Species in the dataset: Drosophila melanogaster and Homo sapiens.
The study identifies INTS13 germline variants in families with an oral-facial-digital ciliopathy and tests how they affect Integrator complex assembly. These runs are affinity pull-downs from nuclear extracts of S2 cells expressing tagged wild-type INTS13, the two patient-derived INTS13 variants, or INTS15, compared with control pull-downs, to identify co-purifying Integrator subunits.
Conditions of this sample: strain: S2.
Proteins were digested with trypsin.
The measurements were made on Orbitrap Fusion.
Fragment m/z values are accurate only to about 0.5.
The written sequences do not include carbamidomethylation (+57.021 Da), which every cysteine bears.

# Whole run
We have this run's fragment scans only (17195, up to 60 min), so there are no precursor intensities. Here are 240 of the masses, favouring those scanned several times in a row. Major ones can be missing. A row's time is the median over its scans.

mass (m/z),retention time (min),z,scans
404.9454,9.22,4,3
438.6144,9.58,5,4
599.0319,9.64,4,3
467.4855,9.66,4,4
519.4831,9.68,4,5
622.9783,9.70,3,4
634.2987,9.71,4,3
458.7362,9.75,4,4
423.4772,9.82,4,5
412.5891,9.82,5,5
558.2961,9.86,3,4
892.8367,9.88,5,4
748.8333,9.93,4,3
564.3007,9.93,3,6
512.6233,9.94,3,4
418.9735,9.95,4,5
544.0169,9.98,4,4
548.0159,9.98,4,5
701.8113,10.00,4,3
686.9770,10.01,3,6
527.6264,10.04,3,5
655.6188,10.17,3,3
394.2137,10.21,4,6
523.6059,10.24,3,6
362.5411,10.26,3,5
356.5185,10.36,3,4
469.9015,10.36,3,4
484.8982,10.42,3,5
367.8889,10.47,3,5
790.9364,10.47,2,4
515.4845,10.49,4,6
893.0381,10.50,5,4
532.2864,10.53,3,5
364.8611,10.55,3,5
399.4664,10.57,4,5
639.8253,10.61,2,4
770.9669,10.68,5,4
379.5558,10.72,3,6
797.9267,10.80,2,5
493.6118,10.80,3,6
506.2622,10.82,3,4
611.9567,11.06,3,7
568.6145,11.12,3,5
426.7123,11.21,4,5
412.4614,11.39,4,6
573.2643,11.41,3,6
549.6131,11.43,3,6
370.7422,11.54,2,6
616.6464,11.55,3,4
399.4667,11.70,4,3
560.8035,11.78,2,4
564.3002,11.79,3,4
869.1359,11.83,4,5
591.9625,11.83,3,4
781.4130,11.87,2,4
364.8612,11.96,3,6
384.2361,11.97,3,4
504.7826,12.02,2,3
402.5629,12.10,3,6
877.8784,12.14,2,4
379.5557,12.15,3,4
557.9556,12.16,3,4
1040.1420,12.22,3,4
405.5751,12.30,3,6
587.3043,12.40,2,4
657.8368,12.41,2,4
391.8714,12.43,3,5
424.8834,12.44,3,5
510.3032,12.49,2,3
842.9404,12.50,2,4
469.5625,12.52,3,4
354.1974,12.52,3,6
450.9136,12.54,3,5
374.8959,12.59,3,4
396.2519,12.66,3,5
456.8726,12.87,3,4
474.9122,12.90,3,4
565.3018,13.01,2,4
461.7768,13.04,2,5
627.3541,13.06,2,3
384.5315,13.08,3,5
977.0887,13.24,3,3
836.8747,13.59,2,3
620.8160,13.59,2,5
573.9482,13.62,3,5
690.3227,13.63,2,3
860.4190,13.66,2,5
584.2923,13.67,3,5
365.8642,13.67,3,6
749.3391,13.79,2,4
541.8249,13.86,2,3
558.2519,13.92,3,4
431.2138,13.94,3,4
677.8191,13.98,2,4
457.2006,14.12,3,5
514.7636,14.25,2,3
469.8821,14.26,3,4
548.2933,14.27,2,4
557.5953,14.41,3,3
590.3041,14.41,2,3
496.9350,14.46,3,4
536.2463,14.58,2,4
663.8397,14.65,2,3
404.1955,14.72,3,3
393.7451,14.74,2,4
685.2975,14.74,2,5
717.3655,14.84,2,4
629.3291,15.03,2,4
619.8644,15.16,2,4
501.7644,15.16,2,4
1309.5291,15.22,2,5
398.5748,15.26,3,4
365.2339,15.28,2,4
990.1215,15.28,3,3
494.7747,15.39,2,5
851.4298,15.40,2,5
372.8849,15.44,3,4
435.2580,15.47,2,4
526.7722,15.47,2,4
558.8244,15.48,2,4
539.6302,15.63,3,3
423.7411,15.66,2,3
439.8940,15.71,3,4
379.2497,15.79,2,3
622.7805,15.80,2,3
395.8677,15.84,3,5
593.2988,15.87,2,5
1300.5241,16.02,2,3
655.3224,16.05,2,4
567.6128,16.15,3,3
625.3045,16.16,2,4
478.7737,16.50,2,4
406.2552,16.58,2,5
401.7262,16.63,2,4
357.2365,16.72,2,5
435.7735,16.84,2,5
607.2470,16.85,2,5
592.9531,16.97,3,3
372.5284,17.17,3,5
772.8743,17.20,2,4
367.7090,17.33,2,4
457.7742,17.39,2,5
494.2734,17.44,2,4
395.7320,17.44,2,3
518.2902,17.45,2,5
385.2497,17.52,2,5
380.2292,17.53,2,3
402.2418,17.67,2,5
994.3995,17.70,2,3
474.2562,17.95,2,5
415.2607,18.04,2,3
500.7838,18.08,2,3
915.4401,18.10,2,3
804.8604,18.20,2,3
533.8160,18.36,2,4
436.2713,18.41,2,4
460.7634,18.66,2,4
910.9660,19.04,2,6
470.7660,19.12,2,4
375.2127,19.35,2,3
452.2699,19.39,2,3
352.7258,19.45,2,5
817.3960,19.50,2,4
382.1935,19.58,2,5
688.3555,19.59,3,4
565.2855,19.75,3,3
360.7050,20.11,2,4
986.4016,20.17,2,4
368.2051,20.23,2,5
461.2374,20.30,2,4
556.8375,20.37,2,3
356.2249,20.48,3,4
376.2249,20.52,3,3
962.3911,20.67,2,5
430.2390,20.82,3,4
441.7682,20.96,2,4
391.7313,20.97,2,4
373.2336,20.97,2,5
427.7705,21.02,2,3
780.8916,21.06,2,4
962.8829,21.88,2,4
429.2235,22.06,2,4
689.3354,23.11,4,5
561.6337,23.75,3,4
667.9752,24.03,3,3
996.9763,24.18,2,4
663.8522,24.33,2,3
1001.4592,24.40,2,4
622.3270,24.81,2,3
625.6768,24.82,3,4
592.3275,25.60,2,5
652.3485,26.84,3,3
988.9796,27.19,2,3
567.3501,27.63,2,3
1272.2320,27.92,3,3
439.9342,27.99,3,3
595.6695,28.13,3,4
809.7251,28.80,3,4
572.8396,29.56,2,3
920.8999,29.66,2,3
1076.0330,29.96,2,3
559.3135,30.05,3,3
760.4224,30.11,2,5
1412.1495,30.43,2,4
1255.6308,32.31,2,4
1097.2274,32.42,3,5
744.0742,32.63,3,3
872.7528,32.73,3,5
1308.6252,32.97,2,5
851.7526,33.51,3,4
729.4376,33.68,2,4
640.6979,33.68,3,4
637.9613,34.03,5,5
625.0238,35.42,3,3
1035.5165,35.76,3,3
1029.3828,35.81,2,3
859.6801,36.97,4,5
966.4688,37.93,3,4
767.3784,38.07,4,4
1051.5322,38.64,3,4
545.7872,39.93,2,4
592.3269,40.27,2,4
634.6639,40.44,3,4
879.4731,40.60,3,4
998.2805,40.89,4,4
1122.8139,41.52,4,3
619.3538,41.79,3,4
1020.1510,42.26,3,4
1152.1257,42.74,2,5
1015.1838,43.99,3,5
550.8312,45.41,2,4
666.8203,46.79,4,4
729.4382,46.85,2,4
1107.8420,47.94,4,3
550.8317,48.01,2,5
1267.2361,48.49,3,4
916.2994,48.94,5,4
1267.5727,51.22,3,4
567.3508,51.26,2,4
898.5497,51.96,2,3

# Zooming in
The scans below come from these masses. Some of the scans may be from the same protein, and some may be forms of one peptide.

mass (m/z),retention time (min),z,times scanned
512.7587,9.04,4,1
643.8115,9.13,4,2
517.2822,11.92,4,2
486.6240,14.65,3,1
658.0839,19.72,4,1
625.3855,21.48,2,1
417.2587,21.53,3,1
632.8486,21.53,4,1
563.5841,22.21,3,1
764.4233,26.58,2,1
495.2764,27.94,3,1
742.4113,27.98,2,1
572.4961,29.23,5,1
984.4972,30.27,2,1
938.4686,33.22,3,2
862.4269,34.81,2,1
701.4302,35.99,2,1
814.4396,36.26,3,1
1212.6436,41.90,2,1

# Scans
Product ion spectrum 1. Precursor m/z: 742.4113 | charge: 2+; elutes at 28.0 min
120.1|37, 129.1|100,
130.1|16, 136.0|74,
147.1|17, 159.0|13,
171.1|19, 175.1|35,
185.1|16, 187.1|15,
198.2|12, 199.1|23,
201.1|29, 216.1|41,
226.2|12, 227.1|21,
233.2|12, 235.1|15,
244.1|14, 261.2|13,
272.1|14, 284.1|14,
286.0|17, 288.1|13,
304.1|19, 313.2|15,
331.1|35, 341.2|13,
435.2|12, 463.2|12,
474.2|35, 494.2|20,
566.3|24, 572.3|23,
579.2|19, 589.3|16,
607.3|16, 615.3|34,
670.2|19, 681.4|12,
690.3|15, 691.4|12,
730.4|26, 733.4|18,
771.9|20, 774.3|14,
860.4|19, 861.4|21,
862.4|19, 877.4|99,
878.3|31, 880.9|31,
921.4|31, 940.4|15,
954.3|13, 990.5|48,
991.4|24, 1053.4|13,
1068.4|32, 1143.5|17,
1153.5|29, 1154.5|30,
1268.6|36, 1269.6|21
Match: SKDYIFDTLILR - firm, 99%
From: Exosome complex component 10 homolog (Rrp6, Q9VFF3)
Peak labels: F immonium (120.1), Y immonium (136.0), y1 (175.1), b2-H2O (198.2), b2-NH3 (199.1), b2 (216.1), y2 (288.1), b3-H2O (313.2), b3 (331.1), b4 (494.2), a5 (579.2), b5-H2O (589.3), b5 (607.3), y5 (615.3), y6 (730.4), p-H2O 2+ (733.4), y7-NH3 (860.4), y7 (877.4), y7 M+1 (878.3), y8 (990.5), y8 M+1 (991.4), y9 (1153.5), y10 (1268.6), y10 M+1 (1269.6)

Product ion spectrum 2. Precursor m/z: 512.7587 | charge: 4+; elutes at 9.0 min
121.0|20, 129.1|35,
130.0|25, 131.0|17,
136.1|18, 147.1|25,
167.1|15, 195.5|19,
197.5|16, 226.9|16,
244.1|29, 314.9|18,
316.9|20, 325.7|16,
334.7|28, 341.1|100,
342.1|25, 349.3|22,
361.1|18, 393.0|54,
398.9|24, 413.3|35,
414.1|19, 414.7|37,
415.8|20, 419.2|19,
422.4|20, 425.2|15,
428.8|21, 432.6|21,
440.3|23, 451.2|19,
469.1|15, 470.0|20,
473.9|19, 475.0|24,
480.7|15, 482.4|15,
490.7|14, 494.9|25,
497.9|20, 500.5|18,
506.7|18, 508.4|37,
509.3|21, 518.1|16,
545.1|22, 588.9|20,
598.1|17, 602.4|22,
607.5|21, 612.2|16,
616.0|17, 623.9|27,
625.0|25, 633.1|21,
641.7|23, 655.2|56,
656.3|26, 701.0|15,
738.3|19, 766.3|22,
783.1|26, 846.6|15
Match: RVHQEAKEESAQADQPPK - firm, 99%
From: Exosome complex component 10 homolog (Rrp6, Q9VFF3)
Peak labels: y1 (147.1), y2 (244.1), b5 2+ (325.7), y3 (341.1), b6 2+ (361.1), b3 (393.0), b7 2+ (425.2), y4 (469.1), p-H2O 4+ (508.4), b11 2+ or b5-NH3 (633.1), y6 (655.2), y6 M+1 (656.3), y7 (783.1)

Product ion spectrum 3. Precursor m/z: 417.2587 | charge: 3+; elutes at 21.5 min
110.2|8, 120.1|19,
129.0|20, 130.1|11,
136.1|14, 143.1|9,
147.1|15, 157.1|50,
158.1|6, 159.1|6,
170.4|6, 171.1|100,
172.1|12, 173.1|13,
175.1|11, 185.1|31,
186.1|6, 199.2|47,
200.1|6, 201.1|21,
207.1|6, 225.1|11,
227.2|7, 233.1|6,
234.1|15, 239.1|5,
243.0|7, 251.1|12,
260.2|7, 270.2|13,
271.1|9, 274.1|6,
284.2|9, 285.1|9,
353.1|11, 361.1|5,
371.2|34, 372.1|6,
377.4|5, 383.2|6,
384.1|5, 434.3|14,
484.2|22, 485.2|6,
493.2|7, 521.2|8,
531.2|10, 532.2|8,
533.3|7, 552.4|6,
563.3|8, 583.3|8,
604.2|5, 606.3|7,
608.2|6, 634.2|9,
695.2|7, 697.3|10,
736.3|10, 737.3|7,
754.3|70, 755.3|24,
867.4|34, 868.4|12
Match: VVALIGNVLHSK - firm, 99%
From: Exosome complex component 10 homolog (Rrp6, Q9VFF3)
Peak labels: y1-H2O (129.0), y1 (147.1), a2 (171.1), b2 (199.2), y2 (234.1), b3 (270.2), y3-H2O (353.1), y3 (371.2), y3 M+1 (372.1), b4 (383.2), y8 2+ (434.3), y4 (484.2), y4 M+1 (485.2), b11 2+ (552.4), y5 (583.3), y6 (697.3), y7 (754.3), y7 M+1 (755.3), y8 (867.4), y8 M+1 (868.4)

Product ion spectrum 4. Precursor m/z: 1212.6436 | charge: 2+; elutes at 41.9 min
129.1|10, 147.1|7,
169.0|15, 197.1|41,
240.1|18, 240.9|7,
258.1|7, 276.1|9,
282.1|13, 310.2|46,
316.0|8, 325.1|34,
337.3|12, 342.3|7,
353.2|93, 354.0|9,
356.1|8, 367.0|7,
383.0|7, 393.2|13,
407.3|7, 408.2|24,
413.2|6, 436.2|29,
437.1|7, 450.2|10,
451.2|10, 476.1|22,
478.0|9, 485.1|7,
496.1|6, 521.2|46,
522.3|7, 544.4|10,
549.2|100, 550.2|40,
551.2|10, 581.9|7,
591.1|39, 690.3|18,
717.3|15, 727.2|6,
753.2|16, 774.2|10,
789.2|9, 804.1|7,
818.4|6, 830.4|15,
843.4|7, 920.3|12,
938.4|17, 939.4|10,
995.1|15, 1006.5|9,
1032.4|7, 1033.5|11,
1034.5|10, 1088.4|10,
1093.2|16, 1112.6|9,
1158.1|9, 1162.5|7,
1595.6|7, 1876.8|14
Match: [Gln->pyro-Glu]-QKPVLPALMAETELMVVDTVEK - firm, 99%
From: Exosome complex component 10 homolog (Rrp6, Q9VFF3)
Peak labels: y1-H2O (129.1), y1 (147.1), b2 (240.1), y2-H2O (258.1), y2 (276.1), b3 (337.3), a4 (408.2), b4 (436.2), b4 M+1 (437.1), y4 (476.1), a5 (521.2), b5 (549.2), b5 M+1 (550.2), y5 (591.1), y6 (690.3), b7 (717.3), y7 (789.2), b15 2+ (818.4), b8 (830.4), y8 (920.3), y17 2+ (938.4), y18 2+ (995.1), b10 (1032.4), y9 (1033.5), y20 2+ (1093.2), y10 (1162.5)

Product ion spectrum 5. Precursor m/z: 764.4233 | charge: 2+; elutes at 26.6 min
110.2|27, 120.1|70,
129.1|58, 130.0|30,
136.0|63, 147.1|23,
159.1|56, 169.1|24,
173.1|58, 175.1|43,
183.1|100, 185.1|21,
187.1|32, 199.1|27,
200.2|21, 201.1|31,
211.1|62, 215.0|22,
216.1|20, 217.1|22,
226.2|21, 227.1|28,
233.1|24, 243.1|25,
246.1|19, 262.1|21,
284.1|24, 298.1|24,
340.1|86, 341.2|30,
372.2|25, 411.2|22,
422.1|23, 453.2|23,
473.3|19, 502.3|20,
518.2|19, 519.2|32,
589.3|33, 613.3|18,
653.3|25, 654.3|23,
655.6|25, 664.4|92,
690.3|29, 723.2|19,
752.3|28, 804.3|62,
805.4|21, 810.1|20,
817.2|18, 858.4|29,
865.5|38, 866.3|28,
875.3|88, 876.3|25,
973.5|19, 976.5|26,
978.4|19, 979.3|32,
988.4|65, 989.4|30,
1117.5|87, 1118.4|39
Match: SLPIEIANTTLAER - firm, 99%
From: LOBE (PRAS40, Q7JXA2)
Peak labels: a2 (173.1), y1 (175.1), b2-H2O (183.1), b2 (201.1), b3 (298.1), b4 (411.2), y5 (589.3), b6 (653.3), y12 2+ (664.4), y6 (690.3), y7 (804.3), y7 M+1 (805.4), y8-NH3 (858.4), y8 (875.3), y8 M+1 (876.3), y9 (988.4), y9 M+1 (989.4), y10 (1117.5), y10 M+1 (1118.4)

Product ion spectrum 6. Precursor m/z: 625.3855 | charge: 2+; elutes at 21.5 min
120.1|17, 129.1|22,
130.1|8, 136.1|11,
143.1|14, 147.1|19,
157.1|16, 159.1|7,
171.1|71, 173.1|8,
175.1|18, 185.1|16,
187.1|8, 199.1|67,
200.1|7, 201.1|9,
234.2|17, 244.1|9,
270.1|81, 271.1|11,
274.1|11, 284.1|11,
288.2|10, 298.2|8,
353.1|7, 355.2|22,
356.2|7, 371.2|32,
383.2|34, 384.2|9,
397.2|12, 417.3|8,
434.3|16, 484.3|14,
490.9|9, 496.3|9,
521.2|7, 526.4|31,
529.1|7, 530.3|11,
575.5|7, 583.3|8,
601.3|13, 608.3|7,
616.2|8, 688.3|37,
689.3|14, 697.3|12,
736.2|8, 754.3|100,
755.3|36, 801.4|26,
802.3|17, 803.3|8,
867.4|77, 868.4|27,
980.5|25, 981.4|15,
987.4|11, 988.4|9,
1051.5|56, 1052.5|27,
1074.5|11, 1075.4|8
Same neutral mass as scan 3, at another charge and at about the same time. Shared peaks include that scan's y2, y3, y4, y5, y6, y7, y8 and y8 2+.
Match: VVALIGNVLHSK - firm, 99%
From: Exosome complex component 10 homolog (Rrp6, Q9VFF3)
Peak labels: y1-H2O (129.1), y1 (147.1), a2 (171.1), b2 (199.1), y2 (234.2), b3 (270.1), y3-H2O (353.1), a4 (355.2), y3 (371.2), b4 (383.2), b4 M+1 (384.2), y8 2+ (434.3), y4 (484.3), y9 2+ (490.9), b5 (496.3), y10 2+ (526.4), y5 (583.3), p-H2O 2+ (616.2), y6 (697.3), y7-H2O (736.2), y7 (754.3), y7 M+1 (755.3), y8 (867.4), y8 M+1 (868.4), y9 (980.5), y9 M+1 (981.4), y10 (1051.5), y10 M+1 (1052.5)

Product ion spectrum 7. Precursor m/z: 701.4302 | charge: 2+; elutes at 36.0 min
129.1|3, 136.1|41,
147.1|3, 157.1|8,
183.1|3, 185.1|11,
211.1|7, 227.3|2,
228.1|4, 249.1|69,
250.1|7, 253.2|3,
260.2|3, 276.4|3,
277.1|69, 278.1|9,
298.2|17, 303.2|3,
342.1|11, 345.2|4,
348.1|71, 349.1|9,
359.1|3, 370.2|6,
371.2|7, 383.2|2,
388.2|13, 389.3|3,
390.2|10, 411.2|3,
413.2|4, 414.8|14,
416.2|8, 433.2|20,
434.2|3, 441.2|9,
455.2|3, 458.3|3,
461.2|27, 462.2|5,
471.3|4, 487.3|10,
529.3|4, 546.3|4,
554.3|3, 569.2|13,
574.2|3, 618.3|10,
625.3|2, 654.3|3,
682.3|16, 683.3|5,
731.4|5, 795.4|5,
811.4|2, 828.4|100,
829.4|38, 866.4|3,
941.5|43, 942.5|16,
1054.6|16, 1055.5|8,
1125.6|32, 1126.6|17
Match: YLAILPLMVQLK - firm, 99%
From: Exosome complex component 10 homolog (Rrp6, Q9VFF3)
Peak labels: y1-H2O (129.1), y1 (147.1), a2 (249.1), y2 (260.2), b2 (277.1), b3 (348.1), y3-H2O (370.2), y3-NH3 (371.2), y3 (388.2), y3 M+1 (389.3), y7 2+ (414.8), a4 (433.2), b4 (461.2), b4 M+1 (462.2), y8 2+ (471.3), y4 (487.3), a5 (546.3), b5 (574.2), y5 (618.3), y6 (731.4), y7-NH3 (811.4), y7 (828.4), y7 M+1 (829.4), y8 (941.5), y8 M+1 (942.5), y9 (1054.6), y9 M+1 (1055.5), y10 (1125.6), y10 M+1 (1126.6)

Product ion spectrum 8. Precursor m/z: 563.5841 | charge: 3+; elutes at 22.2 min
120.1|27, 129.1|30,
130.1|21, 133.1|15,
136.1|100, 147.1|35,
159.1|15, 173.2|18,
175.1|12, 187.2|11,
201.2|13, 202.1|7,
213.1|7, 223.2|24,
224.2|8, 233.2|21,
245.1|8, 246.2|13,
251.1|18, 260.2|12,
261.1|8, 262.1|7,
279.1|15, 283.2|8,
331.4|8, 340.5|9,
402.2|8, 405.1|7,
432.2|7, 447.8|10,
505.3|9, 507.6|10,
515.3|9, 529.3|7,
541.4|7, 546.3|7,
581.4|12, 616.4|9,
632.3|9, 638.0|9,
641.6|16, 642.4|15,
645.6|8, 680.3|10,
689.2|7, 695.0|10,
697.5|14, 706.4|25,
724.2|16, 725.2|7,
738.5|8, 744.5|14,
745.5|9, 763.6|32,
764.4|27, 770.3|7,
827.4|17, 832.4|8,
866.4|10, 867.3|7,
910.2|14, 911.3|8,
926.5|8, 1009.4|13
Match: none found

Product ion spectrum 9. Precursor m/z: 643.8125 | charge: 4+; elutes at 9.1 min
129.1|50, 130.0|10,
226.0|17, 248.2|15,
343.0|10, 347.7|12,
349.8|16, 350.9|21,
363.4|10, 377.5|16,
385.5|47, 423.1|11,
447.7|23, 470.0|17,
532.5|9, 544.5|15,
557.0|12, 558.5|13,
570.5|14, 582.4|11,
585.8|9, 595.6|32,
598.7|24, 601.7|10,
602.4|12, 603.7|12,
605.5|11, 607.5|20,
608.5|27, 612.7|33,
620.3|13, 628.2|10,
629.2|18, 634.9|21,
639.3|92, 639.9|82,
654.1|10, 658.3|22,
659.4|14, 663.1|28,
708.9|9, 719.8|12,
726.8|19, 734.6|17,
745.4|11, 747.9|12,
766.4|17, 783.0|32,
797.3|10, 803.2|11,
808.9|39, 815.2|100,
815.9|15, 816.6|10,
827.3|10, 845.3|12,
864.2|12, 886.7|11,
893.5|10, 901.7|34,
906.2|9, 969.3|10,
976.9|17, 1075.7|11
Match: KPEDKGN[Deamidated]GESSKPKDEMEVTHTK - tentative, 60%; or KPEDKGNGESSKPKDEMEVTHTK via the M+1 peak - speculative, 25%; or none of these - speculative, 15%
The 1 Da shift has two readings: isotope or deamidation.
From: MIP13707p (Caf1-105-RA, D0IQL0)
Peak labels under the best match: y1-H2O (129.1), b2 (226.0), y2 (248.2), y3 (385.5), b11-H2O 2+ (557.0), p-H2O 4+ (639.3), y21 3+ (783.0), y14 2+ (808.9), b8 or y7-H2O (827.3), y7 (845.3), y16 2+ (901.7)

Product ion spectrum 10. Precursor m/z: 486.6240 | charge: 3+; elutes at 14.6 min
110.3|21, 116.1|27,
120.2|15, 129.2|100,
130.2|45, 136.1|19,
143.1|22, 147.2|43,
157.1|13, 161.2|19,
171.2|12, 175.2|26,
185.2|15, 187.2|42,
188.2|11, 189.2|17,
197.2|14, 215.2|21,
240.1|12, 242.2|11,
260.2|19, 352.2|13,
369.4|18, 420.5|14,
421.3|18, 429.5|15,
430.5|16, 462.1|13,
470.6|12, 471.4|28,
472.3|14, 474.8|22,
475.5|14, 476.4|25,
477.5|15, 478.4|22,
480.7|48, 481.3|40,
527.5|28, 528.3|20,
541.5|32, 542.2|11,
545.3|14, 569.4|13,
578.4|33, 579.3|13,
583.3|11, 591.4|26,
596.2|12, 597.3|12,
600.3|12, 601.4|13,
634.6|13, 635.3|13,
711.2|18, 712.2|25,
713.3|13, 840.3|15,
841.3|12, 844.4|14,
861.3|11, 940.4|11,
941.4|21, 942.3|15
Match: QQLHTLHQIVLK - firm, 99%
From: Exosome complex component 10 homolog (Rrp6, Q9VFF3)
Peak labels: H immonium (110.3), y1-H2O or b2 2+ (129.2), y1 (147.2), b2-NH3 (240.1), y2-H2O (242.2), y2 (260.2), b3-H2O or b6-H2O 2+ (352.2), y6 2+ (369.4), y8 2+ (476.4), p-H2O 3+ (480.7), b9-H2O 2+ (541.5), y5 (600.3), y10 2+ (601.4)

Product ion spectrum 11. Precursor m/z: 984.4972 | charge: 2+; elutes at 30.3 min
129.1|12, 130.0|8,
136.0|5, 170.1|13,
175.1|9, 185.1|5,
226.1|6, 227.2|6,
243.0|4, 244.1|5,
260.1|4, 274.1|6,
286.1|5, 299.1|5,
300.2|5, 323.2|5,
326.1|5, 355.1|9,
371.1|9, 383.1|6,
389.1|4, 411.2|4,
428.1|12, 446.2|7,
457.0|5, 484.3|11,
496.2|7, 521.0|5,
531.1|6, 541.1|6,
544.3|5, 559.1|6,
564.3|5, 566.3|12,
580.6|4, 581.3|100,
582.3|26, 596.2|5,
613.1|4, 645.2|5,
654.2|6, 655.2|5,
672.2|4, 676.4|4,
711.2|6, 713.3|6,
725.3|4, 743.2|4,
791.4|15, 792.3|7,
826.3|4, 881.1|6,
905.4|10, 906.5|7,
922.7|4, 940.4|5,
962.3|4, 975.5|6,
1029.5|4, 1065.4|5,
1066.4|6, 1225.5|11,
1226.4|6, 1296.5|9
Match: EMQGILACCNPIPPLVR - firm, 99%
From: Exosome complex component 10 homolog (Rrp6, Q9VFF3)
Peak labels: y1 (175.1), b2-H2O (243.0), y2 (274.1), b3-H2O (371.1), b3 (389.1), b4-H2O (428.1), b4 (446.2), y4 (484.3), a5 (531.1), b5-H2O (541.1), b5 (559.1), y5-NH3 (564.3), y5 (581.3), y5 M+1 (582.3), b6-H2O (654.2), b6 (672.2), y6-H2O (676.4), b7-H2O (725.3), b7 (743.2), y7 (791.4), y7 M+1 (792.3), y8 (905.4), y8 M+1 (906.5), p-H2O 2+ (975.5), y9 (1065.4), y10 (1225.5), y10 M+1 (1226.4), y11 (1296.5)

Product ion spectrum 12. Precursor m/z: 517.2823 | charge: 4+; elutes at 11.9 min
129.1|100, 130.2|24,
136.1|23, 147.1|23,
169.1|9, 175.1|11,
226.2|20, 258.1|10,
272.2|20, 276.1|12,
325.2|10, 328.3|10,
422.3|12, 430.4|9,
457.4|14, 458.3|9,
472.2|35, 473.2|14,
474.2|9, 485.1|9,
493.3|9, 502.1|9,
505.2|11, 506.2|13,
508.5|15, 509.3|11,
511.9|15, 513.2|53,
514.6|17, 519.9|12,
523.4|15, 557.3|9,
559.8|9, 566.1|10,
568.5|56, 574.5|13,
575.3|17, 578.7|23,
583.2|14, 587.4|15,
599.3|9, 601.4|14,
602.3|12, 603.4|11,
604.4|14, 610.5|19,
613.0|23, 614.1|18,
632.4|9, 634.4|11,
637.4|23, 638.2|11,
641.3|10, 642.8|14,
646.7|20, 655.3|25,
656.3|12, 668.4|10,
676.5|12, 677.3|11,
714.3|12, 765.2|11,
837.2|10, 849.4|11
Match: KDENSQTKPPVKIEPVEK - firm, 99%
From: Exosome complex component 10 homolog (Rrp6, Q9VFF3)
Peak labels: y1-H2O (129.1), y1 (147.1), y2-H2O (258.1), y2 (276.1), y4 (472.2), y4 M+1 (473.2), y9 2+ (519.9), y10 2+ (568.5), y5 (601.4), b11 2+ (613.0), y11 2+ (632.4), y6 (714.3)

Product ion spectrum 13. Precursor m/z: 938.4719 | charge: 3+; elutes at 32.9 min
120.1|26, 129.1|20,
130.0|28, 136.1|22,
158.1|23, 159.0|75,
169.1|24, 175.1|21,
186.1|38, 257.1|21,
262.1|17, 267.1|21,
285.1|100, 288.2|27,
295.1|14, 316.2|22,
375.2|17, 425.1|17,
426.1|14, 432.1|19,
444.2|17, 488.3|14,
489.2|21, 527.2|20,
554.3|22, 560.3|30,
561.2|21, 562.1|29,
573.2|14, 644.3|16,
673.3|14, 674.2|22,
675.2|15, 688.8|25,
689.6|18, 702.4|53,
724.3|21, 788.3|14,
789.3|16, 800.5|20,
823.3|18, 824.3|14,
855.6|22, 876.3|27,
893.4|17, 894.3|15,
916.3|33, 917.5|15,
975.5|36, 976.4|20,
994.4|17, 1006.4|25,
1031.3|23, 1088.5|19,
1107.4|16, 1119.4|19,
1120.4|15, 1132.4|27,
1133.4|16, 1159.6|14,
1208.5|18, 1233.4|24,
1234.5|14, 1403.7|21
Match: NAVFFYDTQQPVPFAIVSNIHYSR - firm, 99%
From: MIP13707p (Caf1-105-RA, D0IQL0)
Peak labels: F immonium (120.1), Y immonium (136.1), a2 or y1-NH3 (158.1), y1 (175.1), b2 (186.1), a3 (257.1), y2 (262.1), b3-H2O (267.1), b3 (285.1), y3 (425.1), b4 (432.1), y8 2+ (488.3), y12 2+ (702.4), b6-H2O (724.3), y6 (789.3), y14 2+ (800.5), y15-H2O 2+ (855.6), y7 (876.3), y8 (975.5), y8 M+1 (976.4), y9 (1088.5), y10 (1159.6), y12 (1403.7)

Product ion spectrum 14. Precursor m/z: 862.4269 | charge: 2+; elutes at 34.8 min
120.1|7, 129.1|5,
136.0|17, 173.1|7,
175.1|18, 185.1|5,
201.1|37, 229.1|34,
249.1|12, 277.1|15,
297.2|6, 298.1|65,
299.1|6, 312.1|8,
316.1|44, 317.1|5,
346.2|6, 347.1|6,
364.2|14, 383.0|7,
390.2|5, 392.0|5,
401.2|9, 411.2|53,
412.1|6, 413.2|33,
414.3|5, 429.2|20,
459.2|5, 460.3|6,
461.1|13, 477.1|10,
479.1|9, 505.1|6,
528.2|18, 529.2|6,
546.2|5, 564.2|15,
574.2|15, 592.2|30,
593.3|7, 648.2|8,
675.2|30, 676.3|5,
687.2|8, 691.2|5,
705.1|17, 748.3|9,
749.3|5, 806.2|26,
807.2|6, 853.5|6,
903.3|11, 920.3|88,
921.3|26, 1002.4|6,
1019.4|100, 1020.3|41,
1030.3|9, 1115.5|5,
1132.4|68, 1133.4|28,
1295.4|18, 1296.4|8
Match: DLSLYIVNMFDTHR - firm, 99%
From: Exosome complex component 10 homolog (Rrp6, Q9VFF3)
Peak labels: F immonium (120.1), Y immonium (136.0), y1 (175.1), a2 (201.1), b2 (229.1), b3-H2O (298.1), y2 (312.1), b3 (316.1), a4 (401.2), b4-H2O (411.2), y3 (413.2), y3 M+1 (414.3), b4 (429.2), y7 2+ (461.1), y4 (528.2), y4 M+1 (529.2), a5 (564.2), b5-H2O (574.2), b5 (592.2), b5 M+1 (593.3), y10 2+ (648.2), y5 (675.2), y5 M+1 (676.3), b6-H2O (687.2), y12 2+ (748.3), y6 (806.2), y6 M+1 (807.2), p-H2O 2+ (853.5), y7-NH3 (903.3), y7 (920.3), y7 M+1 (921.3), y8-NH3 (1002.4), y8 (1019.4), y8 M+1 (1020.3), y9-NH3 (1115.5), y9 (1132.4), y9 M+1 (1133.4), y10 (1295.4), y10 M+1 (1296.4)

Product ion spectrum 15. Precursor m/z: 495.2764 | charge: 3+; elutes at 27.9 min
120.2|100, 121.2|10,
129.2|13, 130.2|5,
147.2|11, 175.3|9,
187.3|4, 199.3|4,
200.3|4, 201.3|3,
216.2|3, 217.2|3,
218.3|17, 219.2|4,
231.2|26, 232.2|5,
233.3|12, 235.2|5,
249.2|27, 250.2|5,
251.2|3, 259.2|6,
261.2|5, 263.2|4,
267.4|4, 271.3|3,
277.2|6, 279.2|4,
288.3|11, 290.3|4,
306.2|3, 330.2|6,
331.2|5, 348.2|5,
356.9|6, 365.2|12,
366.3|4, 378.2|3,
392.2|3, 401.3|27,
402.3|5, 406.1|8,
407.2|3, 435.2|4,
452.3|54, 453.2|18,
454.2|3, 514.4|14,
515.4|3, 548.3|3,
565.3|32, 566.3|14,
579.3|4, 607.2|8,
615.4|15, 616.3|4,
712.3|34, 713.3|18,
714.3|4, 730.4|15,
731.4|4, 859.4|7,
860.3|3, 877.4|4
Same neutral mass as scan 1, at another charge and at about the same time. Recurring here: scan 1's b2, b5, y1, y2, y5, y6 and y7.
Match: SKDYIFDTLILR - firm, 99%
From: Exosome complex component 10 homolog (Rrp6, Q9VFF3)
Peak labels: F immonium (120.2), y1 (175.3), b2 (216.2), y2 (288.3), y3 (401.3), y3 M+1 (402.3), b7 2+ (435.2), y4 (514.4), y4 M+1 (515.4), b5 (607.2), y5 (615.4), y5 M+1 (616.3), y6 (730.4), y6 M+1 (731.4), y7 (877.4)

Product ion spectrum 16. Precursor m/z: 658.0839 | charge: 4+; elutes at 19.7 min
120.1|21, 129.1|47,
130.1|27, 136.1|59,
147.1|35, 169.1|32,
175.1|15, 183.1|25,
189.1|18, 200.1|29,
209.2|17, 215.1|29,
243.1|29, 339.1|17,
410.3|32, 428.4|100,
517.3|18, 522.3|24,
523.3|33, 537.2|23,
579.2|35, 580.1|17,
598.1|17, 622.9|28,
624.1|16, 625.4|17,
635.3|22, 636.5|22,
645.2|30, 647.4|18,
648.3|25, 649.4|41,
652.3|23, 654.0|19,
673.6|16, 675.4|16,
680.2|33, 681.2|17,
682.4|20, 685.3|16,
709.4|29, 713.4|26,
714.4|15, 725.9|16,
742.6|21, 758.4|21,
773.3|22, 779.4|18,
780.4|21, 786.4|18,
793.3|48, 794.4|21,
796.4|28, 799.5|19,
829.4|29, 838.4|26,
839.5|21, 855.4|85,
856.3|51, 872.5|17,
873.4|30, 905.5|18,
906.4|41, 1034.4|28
Match: LEAHAIGKEDDDMYSVPLKEQLK - firm, 99%
From: Exosome complex component 10 homolog (Rrp6, Q9VFF3)
Peak labels: y1-H2O (129.1), Y immonium (136.1), y1 (147.1), a2 (215.1), b2 or y2-NH3 (243.1), y7 2+ (428.4), y4 (517.3), b5 (522.3), b6 (635.3), y5 (645.2), b13 2+ (713.4), y12 2+ (725.9), y6 (758.4), b15-H2O 2+ (829.4), b15 2+ or y7-NH3 (838.4), y7 (855.4), y7 M+1 (856.3), y15 2+ (905.5)

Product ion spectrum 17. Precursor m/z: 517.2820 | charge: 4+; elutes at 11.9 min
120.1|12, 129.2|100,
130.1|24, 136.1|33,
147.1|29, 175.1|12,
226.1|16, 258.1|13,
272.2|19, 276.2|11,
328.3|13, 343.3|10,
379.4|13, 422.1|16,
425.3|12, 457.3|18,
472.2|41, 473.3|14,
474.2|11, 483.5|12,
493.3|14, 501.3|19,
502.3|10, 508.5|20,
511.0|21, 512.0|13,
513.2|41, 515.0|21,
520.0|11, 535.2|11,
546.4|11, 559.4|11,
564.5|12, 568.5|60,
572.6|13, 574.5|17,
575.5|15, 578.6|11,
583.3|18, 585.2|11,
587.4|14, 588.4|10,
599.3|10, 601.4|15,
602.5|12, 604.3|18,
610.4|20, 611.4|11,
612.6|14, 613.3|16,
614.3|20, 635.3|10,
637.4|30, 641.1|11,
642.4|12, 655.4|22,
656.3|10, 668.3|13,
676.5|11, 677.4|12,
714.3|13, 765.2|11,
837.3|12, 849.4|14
The same precursor as scan 12 and at about the same time. Shared peaks include scan 12's y1, y2, y4, y5, y6, y9 2+ and y10 2+.
Match: KDENSQTKPPVKIEPVEK - firm, 99%
From: Exosome complex component 10 homolog (Rrp6, Q9VFF3)
Peak labels: y1-H2O (129.2), y1 (147.1), b2-H2O (226.1), y2-H2O (258.1), y2 (276.2), y4 (472.2), y4 M+1 (473.3), p-H2O 4+ (513.2), b9 2+ (515.0), y9 2+ (520.0), y10 2+ (568.5), y5 (601.4), y6 (714.3)

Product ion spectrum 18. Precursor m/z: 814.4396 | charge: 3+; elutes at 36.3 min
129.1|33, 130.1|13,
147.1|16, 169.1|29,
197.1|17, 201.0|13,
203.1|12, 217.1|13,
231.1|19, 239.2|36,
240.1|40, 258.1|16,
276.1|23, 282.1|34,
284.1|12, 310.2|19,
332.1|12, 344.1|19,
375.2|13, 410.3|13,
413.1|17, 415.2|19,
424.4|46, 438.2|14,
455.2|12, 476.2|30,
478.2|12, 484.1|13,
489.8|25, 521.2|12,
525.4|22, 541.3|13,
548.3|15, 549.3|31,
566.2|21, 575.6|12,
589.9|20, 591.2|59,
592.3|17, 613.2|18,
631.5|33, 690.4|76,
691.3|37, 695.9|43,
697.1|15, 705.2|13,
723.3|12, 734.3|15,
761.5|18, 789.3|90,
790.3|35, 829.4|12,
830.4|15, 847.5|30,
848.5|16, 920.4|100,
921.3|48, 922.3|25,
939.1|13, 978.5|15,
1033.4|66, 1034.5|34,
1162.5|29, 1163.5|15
Relative to scan 4, the neutral mass is about 17.02 Da heavier. Shared peaks include that scan's y2, y4, y5, y6, y7, y8, y9 and y10. Shifted by that mass: that scan's b5 to 566.2, b7 to 734.3, b8 to 847.5.
Match: QKPVLPALMAETELMVVDTVEK - firm, 99%
From: Exosome complex component 10 homolog (Rrp6, Q9VFF3)
Peak labels: b2 2+ or y1-H2O (129.1), y1 (147.1), b2-NH3 (240.1), y2-H2O (258.1), y2 (276.1), b6 2+ (332.1), y3 (375.2), b8 2+ (424.4), y4 (476.2), b9 2+ (489.8), b10 2+ (525.4), b5-H2O (548.3), b5-NH3 (549.3), b5 (566.2), b11 2+ (589.9), y5 (591.2), y5 M+1 (592.3), y6 (690.4), y6 M+1 (691.3), b13-H2O 2+ (695.9), b7 (734.3), b14 2+ (761.5), y7 (789.3), y7 M+1 (790.3), b8-H2O (829.4), b8-NH3 (830.4), b8 (847.5), b8 M+1 (848.5), y8 (920.4), y8 M+1 (921.3), b9 (978.5), y9 (1033.4), y9 M+1 (1034.5), y10 (1162.5), y10 M+1 (1163.5)

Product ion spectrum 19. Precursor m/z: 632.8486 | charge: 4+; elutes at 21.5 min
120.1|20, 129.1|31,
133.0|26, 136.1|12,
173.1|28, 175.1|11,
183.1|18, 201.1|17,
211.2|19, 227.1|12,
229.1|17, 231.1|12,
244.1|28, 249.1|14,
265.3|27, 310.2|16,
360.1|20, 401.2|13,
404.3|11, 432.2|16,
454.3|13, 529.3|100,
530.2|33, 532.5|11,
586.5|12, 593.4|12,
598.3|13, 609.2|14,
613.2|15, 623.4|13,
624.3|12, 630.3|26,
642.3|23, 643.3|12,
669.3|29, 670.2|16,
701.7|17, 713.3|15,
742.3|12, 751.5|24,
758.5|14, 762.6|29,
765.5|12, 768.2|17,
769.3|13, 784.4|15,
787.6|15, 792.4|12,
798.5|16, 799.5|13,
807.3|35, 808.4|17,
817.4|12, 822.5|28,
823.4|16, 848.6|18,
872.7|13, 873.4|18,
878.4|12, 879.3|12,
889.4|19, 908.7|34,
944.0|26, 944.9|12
Match: DQPLVKPILEAHSSTQAALPPSTK - good, 90%
From: Exosome complex component 10 homolog (Rrp6, Q9VFF3)
Peak labels: y1-H2O (129.1), y2-NH3 (231.1), b2 (244.1), y4 (432.2), b4 (454.3), y5 (529.3), y5 M+1 (530.2), y6 (642.3), y6 M+1 (643.3), y7 (713.3), b14 2+ (758.5), y8 (784.4), b8-H2O or b16 2+ (873.4), b17 2+ (908.7), b18 2+ (944.0)

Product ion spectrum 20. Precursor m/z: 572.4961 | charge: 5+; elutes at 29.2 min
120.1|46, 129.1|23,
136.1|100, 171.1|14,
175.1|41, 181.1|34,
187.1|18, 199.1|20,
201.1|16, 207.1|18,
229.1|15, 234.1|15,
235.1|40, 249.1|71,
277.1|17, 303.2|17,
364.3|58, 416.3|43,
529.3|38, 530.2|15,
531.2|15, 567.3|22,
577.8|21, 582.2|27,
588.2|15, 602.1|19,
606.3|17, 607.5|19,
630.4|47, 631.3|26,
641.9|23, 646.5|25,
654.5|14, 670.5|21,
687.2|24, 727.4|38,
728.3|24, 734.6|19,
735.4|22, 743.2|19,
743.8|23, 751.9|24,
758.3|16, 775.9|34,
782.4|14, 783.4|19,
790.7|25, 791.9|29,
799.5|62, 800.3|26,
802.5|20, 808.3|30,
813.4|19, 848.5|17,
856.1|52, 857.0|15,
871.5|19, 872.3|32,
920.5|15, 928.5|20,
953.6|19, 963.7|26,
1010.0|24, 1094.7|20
Match: LYCPHDFSQLEEIRDDLPTLLKR - firm, 99%
From: Exosome complex component 10 homolog (Rrp6, Q9VFF3)
Peak labels: F immonium (120.1), Y immonium (136.1), y1 (175.1), a2 (249.1), b2 (277.1), y2 (303.2), y6 2+ (364.3), y3 (416.3), y4 (529.3), y4 M+1 (530.2), y5 (630.4), y11 2+ (670.5), y6 (727.4), y6 M+1 (728.3), y12 2+ (735.4), a6 (758.3), y19 3+ (775.9), y13 2+ (799.5), y14 2+ (856.1), y16 2+ (963.7), b16 2+ (1010.0), y18 2+ (1094.7)

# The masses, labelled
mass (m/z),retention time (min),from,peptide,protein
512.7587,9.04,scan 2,RVHQEAKEESAQADQPPK,Rrp6
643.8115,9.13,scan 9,KPEDKGN[Deamidated]GESSKPKDEMEVTHTK (uncertain),Caf1-105-RA
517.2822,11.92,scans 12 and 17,KDENSQTKPPVKIEPVEK,Rrp6
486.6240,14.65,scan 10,QQLHTLHQIVLK,Rrp6
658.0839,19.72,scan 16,LEAHAIGKEDDDMYSVPLKEQLK,Rrp6
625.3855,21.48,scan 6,VVALIGNVLHSK,Rrp6
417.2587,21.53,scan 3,VVALIGNVLHSK,Rrp6
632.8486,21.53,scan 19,DQPLVKPILEAHSSTQAALPPSTK,Rrp6
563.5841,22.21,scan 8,unassigned,-
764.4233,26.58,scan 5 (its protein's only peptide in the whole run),SLPIEIANTTLAER,PRAS40 (rests on one peptide)
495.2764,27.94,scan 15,SKDYIFDTLILR,Rrp6
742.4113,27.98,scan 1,SKDYIFDTLILR,Rrp6
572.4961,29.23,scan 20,LYCPHDFSQLEEIRDDLPTLLKR,Rrp6
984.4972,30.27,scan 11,EMQGILACCNPIPPLVR,Rrp6
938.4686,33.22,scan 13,NAVFFYDTQQPVPFAIVSNIHYSR,Caf1-105-RA
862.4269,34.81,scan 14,DLSLYIVNMFDTHR,Rrp6
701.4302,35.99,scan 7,YLAILPLMVQLK,Rrp6
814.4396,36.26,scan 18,QKPVLPALMAETELMVVDTVEK,Rrp6
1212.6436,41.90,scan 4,[Gln->pyro-Glu]-QKPVLPALMAETELMVVDTVEK,Rrp6

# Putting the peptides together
- Scans 1, 2, 3, 4, 6, 7, 10, 11, 12, 14, 15, 16, 17, 18, 19 and 20: 12 peptides of Exosome complex component 10 homolog (Rrp6, Q9VFF3). These scans cover residues 7-24, 78-89, 258-279, 318-329, 361-374, 529-557, 560-583, 589-611, 672-683, 712-734 and 758-775 of its 900 residues.
- Scans 9 and 13: 2 peptides of MIP13707p (Caf1-105-RA, D0IQL0). These scans cover residues 334-357 and 513-535 of its 747 residues.